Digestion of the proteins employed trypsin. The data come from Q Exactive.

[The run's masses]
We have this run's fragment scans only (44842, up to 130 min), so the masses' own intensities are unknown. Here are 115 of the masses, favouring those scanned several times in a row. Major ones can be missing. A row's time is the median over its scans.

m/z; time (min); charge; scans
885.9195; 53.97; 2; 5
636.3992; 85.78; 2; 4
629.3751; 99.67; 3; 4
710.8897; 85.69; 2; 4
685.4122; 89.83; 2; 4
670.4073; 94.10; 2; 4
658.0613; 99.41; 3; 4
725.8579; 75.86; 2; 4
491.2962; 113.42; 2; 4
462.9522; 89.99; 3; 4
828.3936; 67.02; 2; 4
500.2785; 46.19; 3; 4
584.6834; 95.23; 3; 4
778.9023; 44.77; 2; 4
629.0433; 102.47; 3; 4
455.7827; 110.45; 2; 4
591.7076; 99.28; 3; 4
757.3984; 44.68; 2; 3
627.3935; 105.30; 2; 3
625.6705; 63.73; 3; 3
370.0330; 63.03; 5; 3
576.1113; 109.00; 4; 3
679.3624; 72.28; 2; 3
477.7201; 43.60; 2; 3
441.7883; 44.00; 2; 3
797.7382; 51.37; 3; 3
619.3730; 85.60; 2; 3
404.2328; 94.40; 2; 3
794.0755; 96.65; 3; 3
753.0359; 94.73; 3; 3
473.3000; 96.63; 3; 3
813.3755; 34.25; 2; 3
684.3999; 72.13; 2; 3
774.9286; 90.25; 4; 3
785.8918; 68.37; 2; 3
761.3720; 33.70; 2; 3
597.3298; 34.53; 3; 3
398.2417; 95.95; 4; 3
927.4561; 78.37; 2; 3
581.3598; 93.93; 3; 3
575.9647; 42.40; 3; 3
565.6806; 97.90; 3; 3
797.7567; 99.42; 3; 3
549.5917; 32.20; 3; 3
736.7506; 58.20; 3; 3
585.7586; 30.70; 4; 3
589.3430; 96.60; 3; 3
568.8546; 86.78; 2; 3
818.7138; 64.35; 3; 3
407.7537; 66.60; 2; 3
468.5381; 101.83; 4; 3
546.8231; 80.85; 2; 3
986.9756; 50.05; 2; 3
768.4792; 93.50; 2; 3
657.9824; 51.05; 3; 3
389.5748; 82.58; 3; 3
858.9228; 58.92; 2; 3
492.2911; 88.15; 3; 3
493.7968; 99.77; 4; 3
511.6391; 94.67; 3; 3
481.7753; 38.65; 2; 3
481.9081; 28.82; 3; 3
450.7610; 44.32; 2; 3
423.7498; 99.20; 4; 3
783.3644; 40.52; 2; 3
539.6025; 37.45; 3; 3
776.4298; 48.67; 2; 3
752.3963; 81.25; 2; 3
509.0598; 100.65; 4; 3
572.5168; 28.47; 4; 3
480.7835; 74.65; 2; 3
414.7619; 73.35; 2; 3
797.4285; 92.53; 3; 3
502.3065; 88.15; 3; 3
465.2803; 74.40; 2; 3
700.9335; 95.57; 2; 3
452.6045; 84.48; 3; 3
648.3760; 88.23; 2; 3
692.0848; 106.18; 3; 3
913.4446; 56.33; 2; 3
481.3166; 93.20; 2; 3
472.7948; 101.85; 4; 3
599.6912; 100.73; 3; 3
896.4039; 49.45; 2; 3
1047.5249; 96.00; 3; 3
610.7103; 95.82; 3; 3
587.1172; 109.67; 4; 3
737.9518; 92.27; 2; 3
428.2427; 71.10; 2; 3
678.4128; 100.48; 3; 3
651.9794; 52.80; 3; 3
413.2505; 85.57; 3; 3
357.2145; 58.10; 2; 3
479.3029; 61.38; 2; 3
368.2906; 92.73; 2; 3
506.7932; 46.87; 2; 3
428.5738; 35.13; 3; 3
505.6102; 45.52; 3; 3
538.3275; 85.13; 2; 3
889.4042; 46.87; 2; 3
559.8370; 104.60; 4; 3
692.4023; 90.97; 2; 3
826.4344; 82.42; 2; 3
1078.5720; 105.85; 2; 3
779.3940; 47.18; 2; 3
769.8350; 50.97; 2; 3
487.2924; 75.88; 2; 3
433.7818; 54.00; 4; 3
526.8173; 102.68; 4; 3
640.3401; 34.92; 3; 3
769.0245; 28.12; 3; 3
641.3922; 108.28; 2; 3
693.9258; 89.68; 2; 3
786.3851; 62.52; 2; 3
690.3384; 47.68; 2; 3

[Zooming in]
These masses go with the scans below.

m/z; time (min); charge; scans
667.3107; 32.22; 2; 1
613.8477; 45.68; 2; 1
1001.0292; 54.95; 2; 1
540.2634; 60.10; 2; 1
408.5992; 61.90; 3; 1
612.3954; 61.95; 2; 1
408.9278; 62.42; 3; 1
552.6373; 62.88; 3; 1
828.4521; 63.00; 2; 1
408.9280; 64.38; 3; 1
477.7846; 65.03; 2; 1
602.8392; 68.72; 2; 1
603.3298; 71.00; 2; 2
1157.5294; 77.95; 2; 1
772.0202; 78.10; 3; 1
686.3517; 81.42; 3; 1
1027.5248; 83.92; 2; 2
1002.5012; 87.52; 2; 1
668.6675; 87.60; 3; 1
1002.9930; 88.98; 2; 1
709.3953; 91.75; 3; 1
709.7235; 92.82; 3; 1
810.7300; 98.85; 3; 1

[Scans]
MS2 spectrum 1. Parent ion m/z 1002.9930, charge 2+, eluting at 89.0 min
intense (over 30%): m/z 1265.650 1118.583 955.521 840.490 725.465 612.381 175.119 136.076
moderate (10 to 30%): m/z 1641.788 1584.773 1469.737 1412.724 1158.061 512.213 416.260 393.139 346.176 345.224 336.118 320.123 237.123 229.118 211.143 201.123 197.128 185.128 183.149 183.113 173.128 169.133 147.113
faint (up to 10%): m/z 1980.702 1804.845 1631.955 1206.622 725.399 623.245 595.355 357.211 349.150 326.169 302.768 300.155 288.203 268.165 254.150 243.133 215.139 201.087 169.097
Fragment assignments:
136.076: Imm-Y
169.133: int PV-CO
173.128: a2
175.119: y1
183.113: b2-H2O
183.149: int LP-CO
197.128: int PV
201.123: b2
211.143: int LP
229.118: int DL
268.165: int PVA
288.203: y2
320.123: int N[Deamidated]GF
326.169: int DLP
336.118: int YGN[Deamidated]
345.224: y3
346.176: b3-H2O
393.139: int YGN[Deamidated]G
416.260: y4
595.355: y6-NH3
612.381: y6
725.465: y7
840.490: y8
955.521: y9
1118.583: y10
1265.650: y11
1412.724: y12
1469.737: y13
1584.773: y14
1641.788: y15
1804.845: y16
Top hit: VTYGN[Deamidated]GFFYDDLPVAGLR [99%]

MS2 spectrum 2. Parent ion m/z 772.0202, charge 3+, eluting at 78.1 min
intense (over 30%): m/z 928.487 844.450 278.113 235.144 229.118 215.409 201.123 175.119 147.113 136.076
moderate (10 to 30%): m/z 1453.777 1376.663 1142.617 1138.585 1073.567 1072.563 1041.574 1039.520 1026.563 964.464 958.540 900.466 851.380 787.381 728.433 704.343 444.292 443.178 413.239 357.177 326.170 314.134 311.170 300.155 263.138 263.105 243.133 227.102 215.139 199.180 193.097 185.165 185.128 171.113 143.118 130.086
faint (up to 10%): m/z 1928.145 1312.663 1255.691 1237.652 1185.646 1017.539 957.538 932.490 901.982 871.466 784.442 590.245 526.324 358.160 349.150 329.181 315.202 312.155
Fragment assignments:
130.086: y1-NH3
136.076: Imm-Y
147.113: y1
193.097: a2
278.113: b3
314.134: int PES
329.181: y3-H2O
349.150: b4
358.160: int DEL
443.178: int PESE
590.245: int PESEF
704.343: y6
787.381: y7-CH4SO
851.380: y7
900.466: y8-CH4SO
964.464: y8
1312.663: y12-CH4SO
1376.663: y12
Top hit: GYGAPESEFPSEVLM[Oxidation]DELAEK [90%]

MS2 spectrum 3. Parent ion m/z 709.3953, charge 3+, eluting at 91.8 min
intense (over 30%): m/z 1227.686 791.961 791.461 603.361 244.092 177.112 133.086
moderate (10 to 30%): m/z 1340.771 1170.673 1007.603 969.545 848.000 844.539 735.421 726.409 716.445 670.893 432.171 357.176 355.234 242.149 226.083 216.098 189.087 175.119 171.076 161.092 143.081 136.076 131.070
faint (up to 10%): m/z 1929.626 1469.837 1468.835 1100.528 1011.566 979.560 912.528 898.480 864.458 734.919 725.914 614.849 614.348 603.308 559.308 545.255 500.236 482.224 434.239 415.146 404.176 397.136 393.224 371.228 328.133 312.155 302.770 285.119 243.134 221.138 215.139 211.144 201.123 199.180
Fragment assignments:
136.076: Imm-Y
161.092: a2
171.076: b2-H2O
175.119: y1
189.087: b2
211.144: int LP
215.139: int EI-CO
216.098: int TN
226.083: int NE-H2O
242.149: int LQ
243.134: int EI
244.092: int NE
285.119: b3-H2O
355.234: int ILQ
357.176: int NEI
393.224: y3
404.176: a4
415.146: b4-NH3
432.171: b4
545.255: b5
603.361: y5
614.348: y10^2+
614.849: y10^2+ 13C
670.893: y11^2+
716.445: y6
726.409: y12-NH3^2+
734.919: y12^2+
735.421: y12^2+ 13C
791.461: y13^2+
791.961: y13^2+ 13C
844.539: y7
848.000: y14^2+
912.528: y15^2+
969.545: y16^2+
1007.603: y8
1170.673: y9
1227.686: y10
1340.771: y11
1468.835: y12
1469.837: y12 13C
Top hit: STNEILQLGYYKLPIFAR [99%]

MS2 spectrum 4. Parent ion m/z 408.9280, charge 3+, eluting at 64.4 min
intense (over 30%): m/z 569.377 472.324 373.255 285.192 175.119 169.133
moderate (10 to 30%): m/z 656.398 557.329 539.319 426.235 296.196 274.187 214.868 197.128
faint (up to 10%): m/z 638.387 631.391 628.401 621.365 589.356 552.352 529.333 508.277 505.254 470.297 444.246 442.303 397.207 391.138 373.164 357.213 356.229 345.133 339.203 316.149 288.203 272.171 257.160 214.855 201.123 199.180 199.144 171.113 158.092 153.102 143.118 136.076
Fragment assignments:
158.092: y1-NH3
169.133: int VP-CO
175.119: y1
197.128: int VP
199.144: int VV
201.123: int LS
257.160: y2-NH3
274.187: y2
285.192: y5^2+
296.196: int VPV
316.149: int N[Deamidated]LS
339.203: b3-H2O
356.229: y3-NH3
357.213: b3
373.255: y3
442.303: a4
470.297: b4
472.324: y4
529.333: a5
539.319: b5-H2O
552.352: y5-NH3
557.329: b5
569.377: y5
628.401: a6
638.387: b6-H2O
656.398: b6
Top hit: KLN[Deamidated]LSVPVVVR [98%]

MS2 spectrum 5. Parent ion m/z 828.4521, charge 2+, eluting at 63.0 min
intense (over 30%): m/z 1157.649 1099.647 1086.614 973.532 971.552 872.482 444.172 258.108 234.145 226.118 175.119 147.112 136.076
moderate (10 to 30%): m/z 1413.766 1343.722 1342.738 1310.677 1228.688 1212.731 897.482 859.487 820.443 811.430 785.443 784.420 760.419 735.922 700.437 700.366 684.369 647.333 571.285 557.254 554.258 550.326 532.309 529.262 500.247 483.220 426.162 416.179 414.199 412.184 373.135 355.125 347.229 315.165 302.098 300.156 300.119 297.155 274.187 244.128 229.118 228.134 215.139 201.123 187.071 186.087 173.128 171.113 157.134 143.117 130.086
Fragment assignments:
175.119: y1
187.071: b2
258.108: b3
274.187: y2
300.156: int DAI
302.098: int DAD
355.125: b4-H2O
373.135: b4
416.179: a5
426.162: b5-H2O
444.172: b5
529.262: a6
550.326: y10^2+
557.254: b6
700.437: y6
784.420: b8
872.482: y8
971.552: y9
1099.647: y10
1212.731: y11
Top hit: ADADAIKVGDEIALVR [99%]

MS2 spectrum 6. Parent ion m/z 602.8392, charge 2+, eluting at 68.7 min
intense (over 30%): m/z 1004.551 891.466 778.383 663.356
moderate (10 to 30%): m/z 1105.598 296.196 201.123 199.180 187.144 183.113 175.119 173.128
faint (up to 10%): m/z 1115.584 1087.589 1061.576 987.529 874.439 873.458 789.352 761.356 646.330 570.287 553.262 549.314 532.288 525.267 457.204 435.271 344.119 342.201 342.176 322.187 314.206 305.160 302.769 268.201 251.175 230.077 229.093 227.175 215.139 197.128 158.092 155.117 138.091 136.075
Fragment assignments:
158.092: y1-NH3
173.128: a2
175.119: y1
183.113: b2-H2O
187.144: int TI-CO
197.128: int TI-H2O
199.180: int II-CO
201.123: b2
215.139: int TI
227.175: int II
229.093: int NN
230.077: int DN
296.196: b3-H2O
305.160: y2-NH3
314.206: b3
322.187: y2
342.176: int NNL
342.201: int IID
344.119: int DNN
435.271: y3
457.204: int IDNN
532.288: y4-NH3
549.314: y4
646.330: y5-NH3
663.356: y5
761.356: y6-NH3
778.383: y6
873.458: y7-H2O
874.439: y7-NH3
891.466: y7
987.529: y8-NH3
1004.551: y8
1087.589: y9-H2O
1105.598: y9
Top hit: VTIIDNNLFR [99%]

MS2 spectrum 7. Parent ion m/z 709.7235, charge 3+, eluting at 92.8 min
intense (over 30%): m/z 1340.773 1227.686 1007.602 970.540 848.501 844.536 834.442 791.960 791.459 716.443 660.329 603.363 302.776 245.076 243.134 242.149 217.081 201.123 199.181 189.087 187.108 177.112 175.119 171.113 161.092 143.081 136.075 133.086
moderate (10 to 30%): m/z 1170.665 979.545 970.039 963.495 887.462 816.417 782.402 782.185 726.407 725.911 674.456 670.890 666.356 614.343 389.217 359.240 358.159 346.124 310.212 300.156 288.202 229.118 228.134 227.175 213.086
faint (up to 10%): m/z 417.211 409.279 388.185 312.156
Relative to scan 3, the neutral mass is about 0.98 Da heavier. Shared peaks include scan 3's y6, y7, y8, y9, y10, y10^2+, y11 and y11^2+. Shifted by that mass, divided by the ion's charge: scan 3's y13^2+ to 791.960, y14^2+ to 848.501, y16^2+ to 970.039.
Fragment assignments:
136.075: Imm-Y
161.092: a2
171.113: int LG
175.119: y1
189.087: b2
199.181: int IL-CO
227.175: int IL
243.134: int EI
300.156: int Q[Deamidated]LG
603.363: y5
614.343: y10^2+
670.890: y11^2+
716.443: y6
791.960: y13^2+
844.536: y7
848.501: y14^2+
970.039: y16^2+
970.540: y16^2+ 13C
1007.602: y8
1170.665: y9
1227.686: y10
1340.773: y11
Top hit: STNEILQ[Deamidated]LGYYKLPIFAR [55%]; or STN[Deamidated]EILQLGYYKLPIFAR [35%]
Localization is not certain.

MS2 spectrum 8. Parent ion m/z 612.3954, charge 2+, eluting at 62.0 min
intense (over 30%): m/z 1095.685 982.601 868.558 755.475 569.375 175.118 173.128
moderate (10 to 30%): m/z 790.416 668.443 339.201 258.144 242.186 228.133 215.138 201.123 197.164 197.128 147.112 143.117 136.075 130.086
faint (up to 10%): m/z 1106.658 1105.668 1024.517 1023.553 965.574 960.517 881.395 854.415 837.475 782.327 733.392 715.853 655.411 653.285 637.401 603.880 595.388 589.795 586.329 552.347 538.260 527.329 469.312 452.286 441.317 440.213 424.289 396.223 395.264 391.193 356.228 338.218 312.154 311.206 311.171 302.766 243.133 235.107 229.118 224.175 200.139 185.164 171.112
Against scan 4, the neutral mass is about 0.99 Da lighter. The peaks in common include that scan's y1 and y5. Shifted by that mass: scan 4's b3 to 356.228, b4 to 469.312, b6 to 655.411.
Fragment assignments:
173.128: int LS-CO
175.118: y1
197.128: int VP
200.139: int LN-CO
201.123: int LS
224.175: b2-H2O
228.133: int LN
242.186: b2
338.218: b3-H2O
339.201: b3-NH3
356.228: b3
395.264: int VPVV
441.317: a4
452.286: b4-NH3
469.312: b4
552.347: y5-NH3
569.375: y5
603.880: parent-NH3^2+
637.401: b6-H2O
655.411: b6
668.443: y6
755.475: y7
868.558: y8
965.574: y9-NH3
982.601: y9
1095.685: y10
Top hit: KLNLSVPVVVR [99%]

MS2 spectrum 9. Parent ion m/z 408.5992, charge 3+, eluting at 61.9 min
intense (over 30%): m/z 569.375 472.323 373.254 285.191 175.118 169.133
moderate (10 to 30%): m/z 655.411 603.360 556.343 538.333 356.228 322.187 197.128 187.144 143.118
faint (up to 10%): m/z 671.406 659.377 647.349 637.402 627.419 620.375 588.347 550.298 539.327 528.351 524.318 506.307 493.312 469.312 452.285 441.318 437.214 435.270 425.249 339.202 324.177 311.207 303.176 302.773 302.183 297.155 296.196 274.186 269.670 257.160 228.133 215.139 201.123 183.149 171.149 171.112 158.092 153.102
Same neutral mass as scan 8, in a different charge state and at about the same time. The peaks in common include that scan's b3, b4, b6, y1 and y5.
Fragment assignments:
158.092: y1-NH3
169.133: int VP-CO
175.118: y1
197.128: int VP
201.123: int LS
228.133: int LN
257.160: y2-NH3
269.670: b5-H2O^2+
274.186: y2
285.191: y5^2+
296.196: int VPV
339.202: b3-NH3
356.228: b3
373.254: y3
441.318: a4
452.285: b4-NH3
469.312: b4
472.323: y4
528.351: a5
538.333: b5-H2O
556.343: b5
569.375: y5
627.419: a6
637.402: b6-H2O
655.411: b6
Top hit: KLNLSVPVVVR [99%]

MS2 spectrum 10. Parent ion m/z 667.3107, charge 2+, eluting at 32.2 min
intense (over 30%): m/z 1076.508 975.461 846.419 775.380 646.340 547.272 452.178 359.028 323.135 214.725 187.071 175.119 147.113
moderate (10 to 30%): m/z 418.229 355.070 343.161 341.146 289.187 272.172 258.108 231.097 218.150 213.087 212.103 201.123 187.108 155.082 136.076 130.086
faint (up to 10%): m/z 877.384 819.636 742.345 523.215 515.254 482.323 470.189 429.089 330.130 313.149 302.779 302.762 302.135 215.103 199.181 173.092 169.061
Fragment assignments:
130.086: y1-NH3
147.113: y1
155.082: int AT-H2O
169.061: b2-H2O
173.092: int AT
187.071: b2
201.123: y2-NH3
213.087: int TE-H2O
218.150: y2
231.097: int TE
258.108: b3
289.187: y3
302.135: int ATE
330.130: int EAE
341.146: b4-H2O
418.229: y4
470.189: b5-H2O
547.272: y5
646.340: y6
775.380: y7
846.419: y8
975.461: y9
1076.508: y10
Top hit: EGATEAEVEEAAK [99%]

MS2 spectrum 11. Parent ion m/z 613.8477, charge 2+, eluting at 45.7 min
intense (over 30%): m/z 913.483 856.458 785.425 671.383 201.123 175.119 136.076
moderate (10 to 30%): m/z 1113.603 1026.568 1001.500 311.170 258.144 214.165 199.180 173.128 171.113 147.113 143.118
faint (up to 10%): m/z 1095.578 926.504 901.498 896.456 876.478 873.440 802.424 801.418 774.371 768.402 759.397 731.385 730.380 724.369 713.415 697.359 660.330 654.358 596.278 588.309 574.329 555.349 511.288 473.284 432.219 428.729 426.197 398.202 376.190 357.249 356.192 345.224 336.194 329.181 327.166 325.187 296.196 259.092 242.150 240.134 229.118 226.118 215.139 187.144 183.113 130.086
Fragment assignments:
143.118: int IG-CO
171.113: int IG
173.128: a2
175.119: y1
183.113: b2-H2O
201.123: b2
240.134: int SIG-H2O
242.150: int IGA
258.144: int SIG
296.196: b3-H2O
327.166: int PTQ
329.181: int SIGA
336.194: y6^2+
345.224: y3
356.192: int IGAN
398.202: int PTQA
473.284: y4
574.329: y5
654.358: y6-NH3
671.383: y6
768.402: y7-NH3
785.425: y7
856.458: y8
896.456: y9-NH3
913.483: y9
1026.568: y10
1095.578: y11-H2O
1113.603: y11
Top hit: ISIGANPTQAVR [99%]

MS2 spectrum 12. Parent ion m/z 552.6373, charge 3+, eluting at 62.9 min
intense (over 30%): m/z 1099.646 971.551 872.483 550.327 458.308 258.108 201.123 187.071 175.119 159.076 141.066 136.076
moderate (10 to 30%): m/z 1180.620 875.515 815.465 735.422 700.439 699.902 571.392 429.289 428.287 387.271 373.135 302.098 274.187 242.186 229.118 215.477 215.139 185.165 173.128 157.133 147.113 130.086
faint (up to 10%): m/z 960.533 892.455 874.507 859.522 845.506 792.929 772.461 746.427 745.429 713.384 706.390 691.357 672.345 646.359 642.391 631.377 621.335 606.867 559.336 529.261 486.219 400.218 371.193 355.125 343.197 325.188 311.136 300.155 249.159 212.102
The same neutral mass as scan 5, in a different charge state and at about the same time. Shared peaks include that scan's b4, y1, y2, y6, y8, y9, y10 and y10^2+.
Fragment assignments:
159.076: a2
175.119: y1
187.071: b2
242.186: int IK
258.108: b3
274.187: y2
300.155: int DAI
302.098: int DAD
355.125: b4-H2O
371.193: int ADAI
373.135: b4
387.271: y3
400.218: int KVGD
458.308: y4
550.327: y10^2+
571.392: y5
606.867: y11^2+
642.391: y12^2+
699.902: y13^2+
700.439: y6
735.422: y14^2+
792.929: y15^2+
815.465: y7
872.483: y8
971.551: y9
1099.646: y10
Top hit: ADADAIKVGDEIALVR [99%]

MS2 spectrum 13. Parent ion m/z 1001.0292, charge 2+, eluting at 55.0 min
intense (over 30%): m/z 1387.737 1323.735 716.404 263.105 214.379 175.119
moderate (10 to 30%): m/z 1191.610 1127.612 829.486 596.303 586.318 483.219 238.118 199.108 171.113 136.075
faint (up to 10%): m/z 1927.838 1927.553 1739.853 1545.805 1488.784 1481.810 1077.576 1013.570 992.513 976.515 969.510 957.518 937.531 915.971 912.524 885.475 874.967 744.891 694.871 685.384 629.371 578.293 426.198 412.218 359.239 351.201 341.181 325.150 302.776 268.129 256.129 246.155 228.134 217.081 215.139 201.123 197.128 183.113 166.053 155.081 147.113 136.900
Fragment assignments:
171.113: b2
175.119: y1
238.118: int GPT-H2O
246.155: y2
256.129: int GPT
351.201: b4-H2O
359.239: y3
412.218: int TPVN
596.303: y12^2+
629.371: y7
716.404: y8
744.891: y15^2+
829.486: y9
912.524: y10-CH4SO
915.971: y19^2+
976.515: y10
992.513: parent-NH3^2+
1013.570: y11-CH4SO
1077.576: y11
1127.612: y12-CH4SO
1191.610: y12
1323.735: y14-CH4SO
1387.737: y14
1481.810: y16-CH4SO
1488.784: y15
1545.805: y16
Top hit: IGPTSGTPVNTM[Oxidation]ISGGGVIAR [99%]

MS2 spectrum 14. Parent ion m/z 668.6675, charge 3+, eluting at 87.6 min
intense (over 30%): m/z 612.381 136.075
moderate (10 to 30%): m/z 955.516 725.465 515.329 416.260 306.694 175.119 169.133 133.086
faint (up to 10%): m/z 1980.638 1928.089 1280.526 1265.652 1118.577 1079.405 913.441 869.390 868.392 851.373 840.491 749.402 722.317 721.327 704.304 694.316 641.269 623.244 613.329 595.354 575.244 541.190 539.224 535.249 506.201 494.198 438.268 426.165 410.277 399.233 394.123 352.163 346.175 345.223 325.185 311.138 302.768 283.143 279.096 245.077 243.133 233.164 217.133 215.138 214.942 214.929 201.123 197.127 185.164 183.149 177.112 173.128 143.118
Against scan 1, this peptide measures about 0.99 Da lighter. Shared peaks include scan 1's y3, y4, y6, y7, y8, y9, y10 and y11.
Fragment assignments:
136.075: Imm-Y
169.133: int PV-CO
173.128: a2
175.119: y1
197.127: int PV
201.123: b2
279.096: int YD
283.143: int FY-CO
306.694: y6^2+
311.138: int FY
325.185: int PVAG
345.223: y3
346.175: b3-H2O
352.163: int GFF
394.123: int YDD
399.233: y4-NH3
416.260: y4
426.165: int FYD
438.268: int PVAGL
515.329: y5
535.249: b5
541.190: int FYDD
575.244: b6-NH3
595.354: y6-NH3
612.381: y6
721.327: b7-H2O
722.317: b7-NH3
725.465: y7
840.491: y8
868.392: b8-H2O
955.516: y9
1118.577: y10
1265.652: y11
Top hit: VTYGNGFFYDDLPVAGLR [99%]

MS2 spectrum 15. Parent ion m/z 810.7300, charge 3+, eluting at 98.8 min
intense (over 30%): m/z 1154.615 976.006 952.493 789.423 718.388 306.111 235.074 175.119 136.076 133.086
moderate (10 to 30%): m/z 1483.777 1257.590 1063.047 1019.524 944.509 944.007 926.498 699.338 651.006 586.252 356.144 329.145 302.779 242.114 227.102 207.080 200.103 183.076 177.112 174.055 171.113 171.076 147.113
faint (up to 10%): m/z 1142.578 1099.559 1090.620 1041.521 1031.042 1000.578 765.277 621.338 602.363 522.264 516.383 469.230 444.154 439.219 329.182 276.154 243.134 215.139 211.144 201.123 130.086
Fragment assignments:
130.086: y1-NH3
136.076: Imm-Y
147.113: y1
171.076: b2-CH4SO
207.080: a2
215.139: int LT
227.102: int PE
235.074: b2
242.114: b3-CH4SO
243.134: int EL
276.154: y2
306.111: b3
329.145: b4-CH4SO
329.182: int LTN
356.144: int PEE
439.219: y3
469.230: int PEEL
586.252: y4
699.338: y5
789.423: y13-H2O^2+
926.498: y7
944.007: y16-CH4SO^2+
944.509: y16-CH4SO^2+ 13C
976.006: y16^2+
1019.524: y17^2+
1031.042: y18-CH4SO^2+
1041.521: y8
1063.047: y18^2+
1090.620: y9-CH4SO
1154.615: y9
Top hit: M[Oxidation]SASSPEELTNIIDKVLM[Oxidation]YEK [99%]

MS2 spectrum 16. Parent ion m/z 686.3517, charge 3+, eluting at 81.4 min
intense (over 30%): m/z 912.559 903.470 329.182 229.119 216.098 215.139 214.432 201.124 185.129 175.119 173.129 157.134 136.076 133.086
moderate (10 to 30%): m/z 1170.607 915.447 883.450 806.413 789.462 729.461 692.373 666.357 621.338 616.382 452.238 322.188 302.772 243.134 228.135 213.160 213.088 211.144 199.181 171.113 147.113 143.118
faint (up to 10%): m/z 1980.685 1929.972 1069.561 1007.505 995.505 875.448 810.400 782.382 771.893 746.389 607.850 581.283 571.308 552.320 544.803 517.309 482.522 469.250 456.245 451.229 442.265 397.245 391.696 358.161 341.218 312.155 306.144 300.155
Fragment assignments:
136.076: Imm-Y
175.119: y1
216.098: b2
300.155: int TTP
312.155: b3-NH3
322.188: y2
329.182: b3
341.218: int NLL
442.265: b4
451.229: y3
452.238: y8^2+
621.338: y5
692.373: y6
806.413: y7
903.470: y8
Top hit: TNLLYWGTTTPNAGLEFR picked at isotope +3 [99%]

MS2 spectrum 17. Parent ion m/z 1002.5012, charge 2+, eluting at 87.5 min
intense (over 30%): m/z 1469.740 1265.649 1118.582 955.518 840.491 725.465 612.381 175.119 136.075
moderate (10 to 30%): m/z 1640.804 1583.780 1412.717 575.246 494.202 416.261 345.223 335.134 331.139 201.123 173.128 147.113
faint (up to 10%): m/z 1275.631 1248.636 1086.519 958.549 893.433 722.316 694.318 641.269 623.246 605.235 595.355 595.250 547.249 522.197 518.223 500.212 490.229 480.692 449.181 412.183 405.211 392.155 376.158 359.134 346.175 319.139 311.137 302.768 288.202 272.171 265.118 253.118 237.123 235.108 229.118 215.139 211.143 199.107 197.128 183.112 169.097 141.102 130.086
The same neutral mass as scan 14, in a different charge state and at about the same time. The peaks in common include scan 14's y3, y4, y6, y7, y8, y9, y10 and y11.
Fragment assignments:
136.075: Imm-Y
173.128: a2
175.119: y1
183.112: b2-H2O
197.128: int PV
201.123: b2
211.143: int LP
229.118: int DL
237.123: int TY-CO
265.118: int TY
288.202: y2
311.137: int FY
319.139: int NGF
335.134: int YGN
345.223: y3
346.175: b3-H2O
376.158: int GNGF
392.155: int YGNG
416.261: y4
518.223: b5-NH3
575.246: b6-NH3
595.355: y6-NH3
612.381: y6
722.316: b7-NH3
725.465: y7
840.491: y8
893.433: y16-H2O^2+
955.518: y9
1118.582: y10
1265.649: y11
1412.717: y12
1469.740: y13
1583.780: y14
1640.804: y15
Top hit: VTYGNGFFYDDLPVAGLR [99%]

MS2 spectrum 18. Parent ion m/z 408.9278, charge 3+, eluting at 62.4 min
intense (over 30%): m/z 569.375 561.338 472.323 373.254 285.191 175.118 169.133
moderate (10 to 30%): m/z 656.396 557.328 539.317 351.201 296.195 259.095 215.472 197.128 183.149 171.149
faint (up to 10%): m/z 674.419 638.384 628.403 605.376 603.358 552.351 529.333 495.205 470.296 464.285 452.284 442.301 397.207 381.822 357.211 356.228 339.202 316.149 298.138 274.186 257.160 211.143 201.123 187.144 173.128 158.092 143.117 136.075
Same precursor as scan 4, but 2 min earlier. Recurring here: that scan's b5, b6, y1, y2, y3, y4, y5 and y5^2+.
Fragment assignments:
158.092: y1-NH3
169.133: int VP-CO
173.128: int LS-CO
175.118: y1
197.128: int VP
201.123: int LS
257.160: y2-NH3
274.186: y2
285.191: y5^2+
296.195: int VPV
298.138: int N[Deamidated]LS-H2O
316.149: int N[Deamidated]LS
339.202: b3-H2O
356.228: y3-NH3
357.211: b3
373.254: y3
442.301: a4
452.284: b4-H2O
470.296: b4
472.323: y4
529.333: a5
539.317: b5-H2O
552.351: y5-NH3
557.328: b5
569.375: y5
628.403: a6
638.384: b6-H2O
656.396: b6
Top hit: KLN[Deamidated]LSVPVVVR [98%]

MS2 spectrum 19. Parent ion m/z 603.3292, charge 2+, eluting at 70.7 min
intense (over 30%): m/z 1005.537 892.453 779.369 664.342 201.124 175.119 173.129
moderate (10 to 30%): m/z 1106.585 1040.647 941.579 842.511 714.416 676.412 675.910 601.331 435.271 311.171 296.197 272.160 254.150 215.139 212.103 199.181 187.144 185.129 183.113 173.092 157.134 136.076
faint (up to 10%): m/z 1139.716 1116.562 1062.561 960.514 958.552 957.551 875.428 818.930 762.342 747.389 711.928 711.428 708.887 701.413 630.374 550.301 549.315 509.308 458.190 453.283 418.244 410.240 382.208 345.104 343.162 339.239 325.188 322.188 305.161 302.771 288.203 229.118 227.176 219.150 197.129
Against scan 6, the neutral mass is about 0.98 Da heavier. The peaks in common include that scan's b2, y1, y2 and y3. Moved by the same mass: scan 6's y4 to 550.301, y5 to 664.342, y6 to 779.369, y7 to 892.453, y8 to 1005.537.
Fragment assignments:
173.129: a2
175.119: y1
183.113: b2-H2O
187.144: int TI-CO
197.129: int TI-H2O
199.181: int II-CO
201.124: b2
215.139: int TI
227.176: int II
229.118: int ID
296.197: b3-H2O
305.161: y2-NH3
322.188: y2
343.162: int IDN
345.104: int DNN[Deamidated]
418.244: y3-NH3
435.271: y3
458.190: int IDNN[Deamidated]
550.301: y4
664.342: y5
762.342: y6-NH3
779.369: y6
875.428: y7-NH3
892.453: y7
1005.537: y8
1106.585: y9
Top hit: VTIIDNN[Deamidated]LFR [90%]; or VTIIDN[Deamidated]NLFR [10%]
Localization is not certain.

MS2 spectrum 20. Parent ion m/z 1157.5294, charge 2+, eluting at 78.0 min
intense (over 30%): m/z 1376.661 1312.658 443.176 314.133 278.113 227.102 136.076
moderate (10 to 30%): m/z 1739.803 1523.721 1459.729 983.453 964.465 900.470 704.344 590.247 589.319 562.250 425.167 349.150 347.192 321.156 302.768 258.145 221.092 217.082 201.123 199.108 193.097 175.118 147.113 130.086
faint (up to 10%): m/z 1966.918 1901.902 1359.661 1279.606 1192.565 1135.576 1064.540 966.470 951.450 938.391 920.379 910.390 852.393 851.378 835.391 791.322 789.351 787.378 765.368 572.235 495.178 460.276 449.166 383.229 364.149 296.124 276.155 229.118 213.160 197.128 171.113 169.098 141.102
Same neutral mass as scan 2, in a different charge state and at about the same time. Recurring here: scan 2's b3, b4, y1, y6, y7, y8 and y12.
Fragment assignments:
130.086: y1-NH3
136.076: Imm-Y
141.102: int AP-CO
147.113: y1
169.098: int AP
193.097: a2
199.108: int PE-CO
201.123: int EV-CO
213.160: int VL
217.082: int ES
221.092: b2
227.102: int PE
229.118: int EV
258.145: y2-H2O
276.155: y2
278.113: b3
296.124: int PES-H2O
314.133: int PES
321.156: a4
347.192: y3
349.150: b4
364.149: int SEF
443.176: int PESE
460.276: y4
589.319: y5
590.247: int PESEF
704.344: y6
787.378: y7-CH4SO
791.322: b8
851.378: y7
900.470: y8-CH4SO
910.390: a9
920.379: b9-H2O
938.391: b9
951.450: y17-CH4SO^2+
964.465: y8
983.453: y17^2+
1192.565: y10
1279.606: y11
1312.658: y12-CH4SO
1376.661: y12
1459.729: y13-CH4SO
1523.721: y13
1739.803: y15
1901.902: y17-CH4SO
Top hit: GYGAPESEFPSEVLM[Oxidation]DELAEK [99%]

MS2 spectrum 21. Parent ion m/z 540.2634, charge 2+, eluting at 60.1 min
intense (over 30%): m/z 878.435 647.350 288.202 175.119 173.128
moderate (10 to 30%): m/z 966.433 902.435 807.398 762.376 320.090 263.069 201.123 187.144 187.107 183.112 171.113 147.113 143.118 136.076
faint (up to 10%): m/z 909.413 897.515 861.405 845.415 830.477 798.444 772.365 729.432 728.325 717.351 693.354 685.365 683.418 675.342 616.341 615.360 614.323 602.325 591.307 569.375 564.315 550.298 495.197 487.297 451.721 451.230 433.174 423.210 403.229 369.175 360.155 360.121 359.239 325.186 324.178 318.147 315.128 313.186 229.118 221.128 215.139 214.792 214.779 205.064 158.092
Fragment assignments:
143.118: a2
158.092: y1-NH3
171.113: b2
175.119: y1
201.123: int DL-CO
205.064: int GM[Oxidation]
229.118: int DL
263.069: int M[Oxidation]D
288.202: y2
318.147: b3
320.090: int GM[Oxidation]D
324.178: y5^2+
360.121: int M[Oxidation]DP
360.155: int DPF
369.175: b4-CH4SO
403.229: y3
433.174: b4
550.298: y4
647.350: y5
728.325: b7-CH4SO
762.376: y6
845.415: y7-CH4SO
902.435: y8-CH4SO
909.413: y7
966.433: y8
Top hit: LGM[Oxidation]DPFDLR [99%]

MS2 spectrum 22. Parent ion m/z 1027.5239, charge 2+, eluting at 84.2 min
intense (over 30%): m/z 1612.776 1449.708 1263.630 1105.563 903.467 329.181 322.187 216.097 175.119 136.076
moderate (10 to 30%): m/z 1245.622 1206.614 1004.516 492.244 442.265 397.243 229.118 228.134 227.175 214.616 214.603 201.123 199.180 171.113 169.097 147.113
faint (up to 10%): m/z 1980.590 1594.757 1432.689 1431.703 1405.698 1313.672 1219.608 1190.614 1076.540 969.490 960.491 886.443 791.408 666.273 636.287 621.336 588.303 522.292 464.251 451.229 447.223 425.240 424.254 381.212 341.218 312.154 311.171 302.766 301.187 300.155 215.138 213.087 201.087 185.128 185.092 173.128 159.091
Fragment assignments:
136.076: Imm-Y
159.091: Imm-W
171.113: int GL
175.119: y1
199.180: int LL-CO
216.097: b2
227.175: int LL
228.134: int NL
300.155: int TTP
301.187: a3
311.171: b3-H2O
312.154: b3-NH3
322.187: y2
329.181: b3
341.218: int NLL
424.254: b4-H2O
425.240: b4-NH3
442.265: b4
447.223: int GLEF
451.229: y3
588.303: b5-NH3
621.336: y5
791.408: b6
886.443: y8-NH3
903.467: y8
1004.516: y9
1105.563: y10
1206.614: y11
1245.622: y12-H2O
1263.630: y12
1431.703: y13-H2O
1432.689: y13-NH3
1449.708: y13
1594.757: y14-H2O
1612.776: y14
Top hit: TNLLYWGTTTPNAGLEFR [99%]

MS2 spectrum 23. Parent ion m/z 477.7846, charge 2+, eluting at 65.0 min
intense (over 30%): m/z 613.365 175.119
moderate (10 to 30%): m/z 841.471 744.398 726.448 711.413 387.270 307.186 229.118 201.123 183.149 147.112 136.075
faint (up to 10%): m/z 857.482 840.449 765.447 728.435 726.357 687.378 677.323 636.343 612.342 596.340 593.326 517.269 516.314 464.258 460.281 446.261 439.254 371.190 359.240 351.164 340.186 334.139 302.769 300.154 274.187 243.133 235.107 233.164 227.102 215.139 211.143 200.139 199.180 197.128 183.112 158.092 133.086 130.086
Fragment assignments:
158.092: y1-NH3
175.119: y1
183.149: int IP-CO
201.123: a2
211.143: int IP
215.139: int Q[Deamidated]I-CO
227.102: int PQ[Deamidated]
229.118: b2
243.133: int Q[Deamidated]I
274.187: y2
307.186: y5^2+
340.186: int IPQ[Deamidated]
387.270: y3
439.254: b4
516.314: y4
596.340: y5-NH3
613.365: y5
726.448: y6
841.471: y7
Top hit: IDIPQ[Deamidated]IVR [99%]

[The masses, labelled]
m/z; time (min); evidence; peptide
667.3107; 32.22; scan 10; EGATEAEVEEAAK
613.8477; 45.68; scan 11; ISIGANPTQAVR
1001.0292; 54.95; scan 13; IGPTSGTPVNTM[Oxidation]ISGGGVIAR
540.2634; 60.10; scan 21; LGM[Oxidation]DPFDLR
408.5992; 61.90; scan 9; KLNLSVPVVVR
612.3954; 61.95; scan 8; KLNLSVPVVVR
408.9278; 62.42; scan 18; KLN[Deamidated]LSVPVVVR
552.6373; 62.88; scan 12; ADADAIKVGDEIALVR
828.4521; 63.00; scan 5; ADADAIKVGDEIALVR
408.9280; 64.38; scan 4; KLN[Deamidated]LSVPVVVR
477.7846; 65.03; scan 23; IDIPQ[Deamidated]IVR
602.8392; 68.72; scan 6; VTIIDNNLFR
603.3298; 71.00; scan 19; VTIIDNN[Deamidated]LFR (site uncertain)
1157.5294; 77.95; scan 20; GYGAPESEFPSEVLM[Oxidation]DELAEK
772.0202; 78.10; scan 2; GYGAPESEFPSEVLM[Oxidation]DELAEK
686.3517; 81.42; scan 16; TNLLYWGTTTPNAGLEFR picked at isotope +3
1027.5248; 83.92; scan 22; TNLLYWGTTTPNAGLEFR
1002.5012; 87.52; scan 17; VTYGNGFFYDDLPVAGLR
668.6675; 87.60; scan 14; VTYGNGFFYDDLPVAGLR
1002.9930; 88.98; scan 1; VTYGN[Deamidated]GFFYDDLPVAGLR
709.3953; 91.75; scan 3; STNEILQLGYYKLPIFAR
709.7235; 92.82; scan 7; STNEILQ[Deamidated]LGYYKLPIFAR (site uncertain)
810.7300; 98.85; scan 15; M[Oxidation]SASSPEELTNIIDKVLM[Oxidation]YEK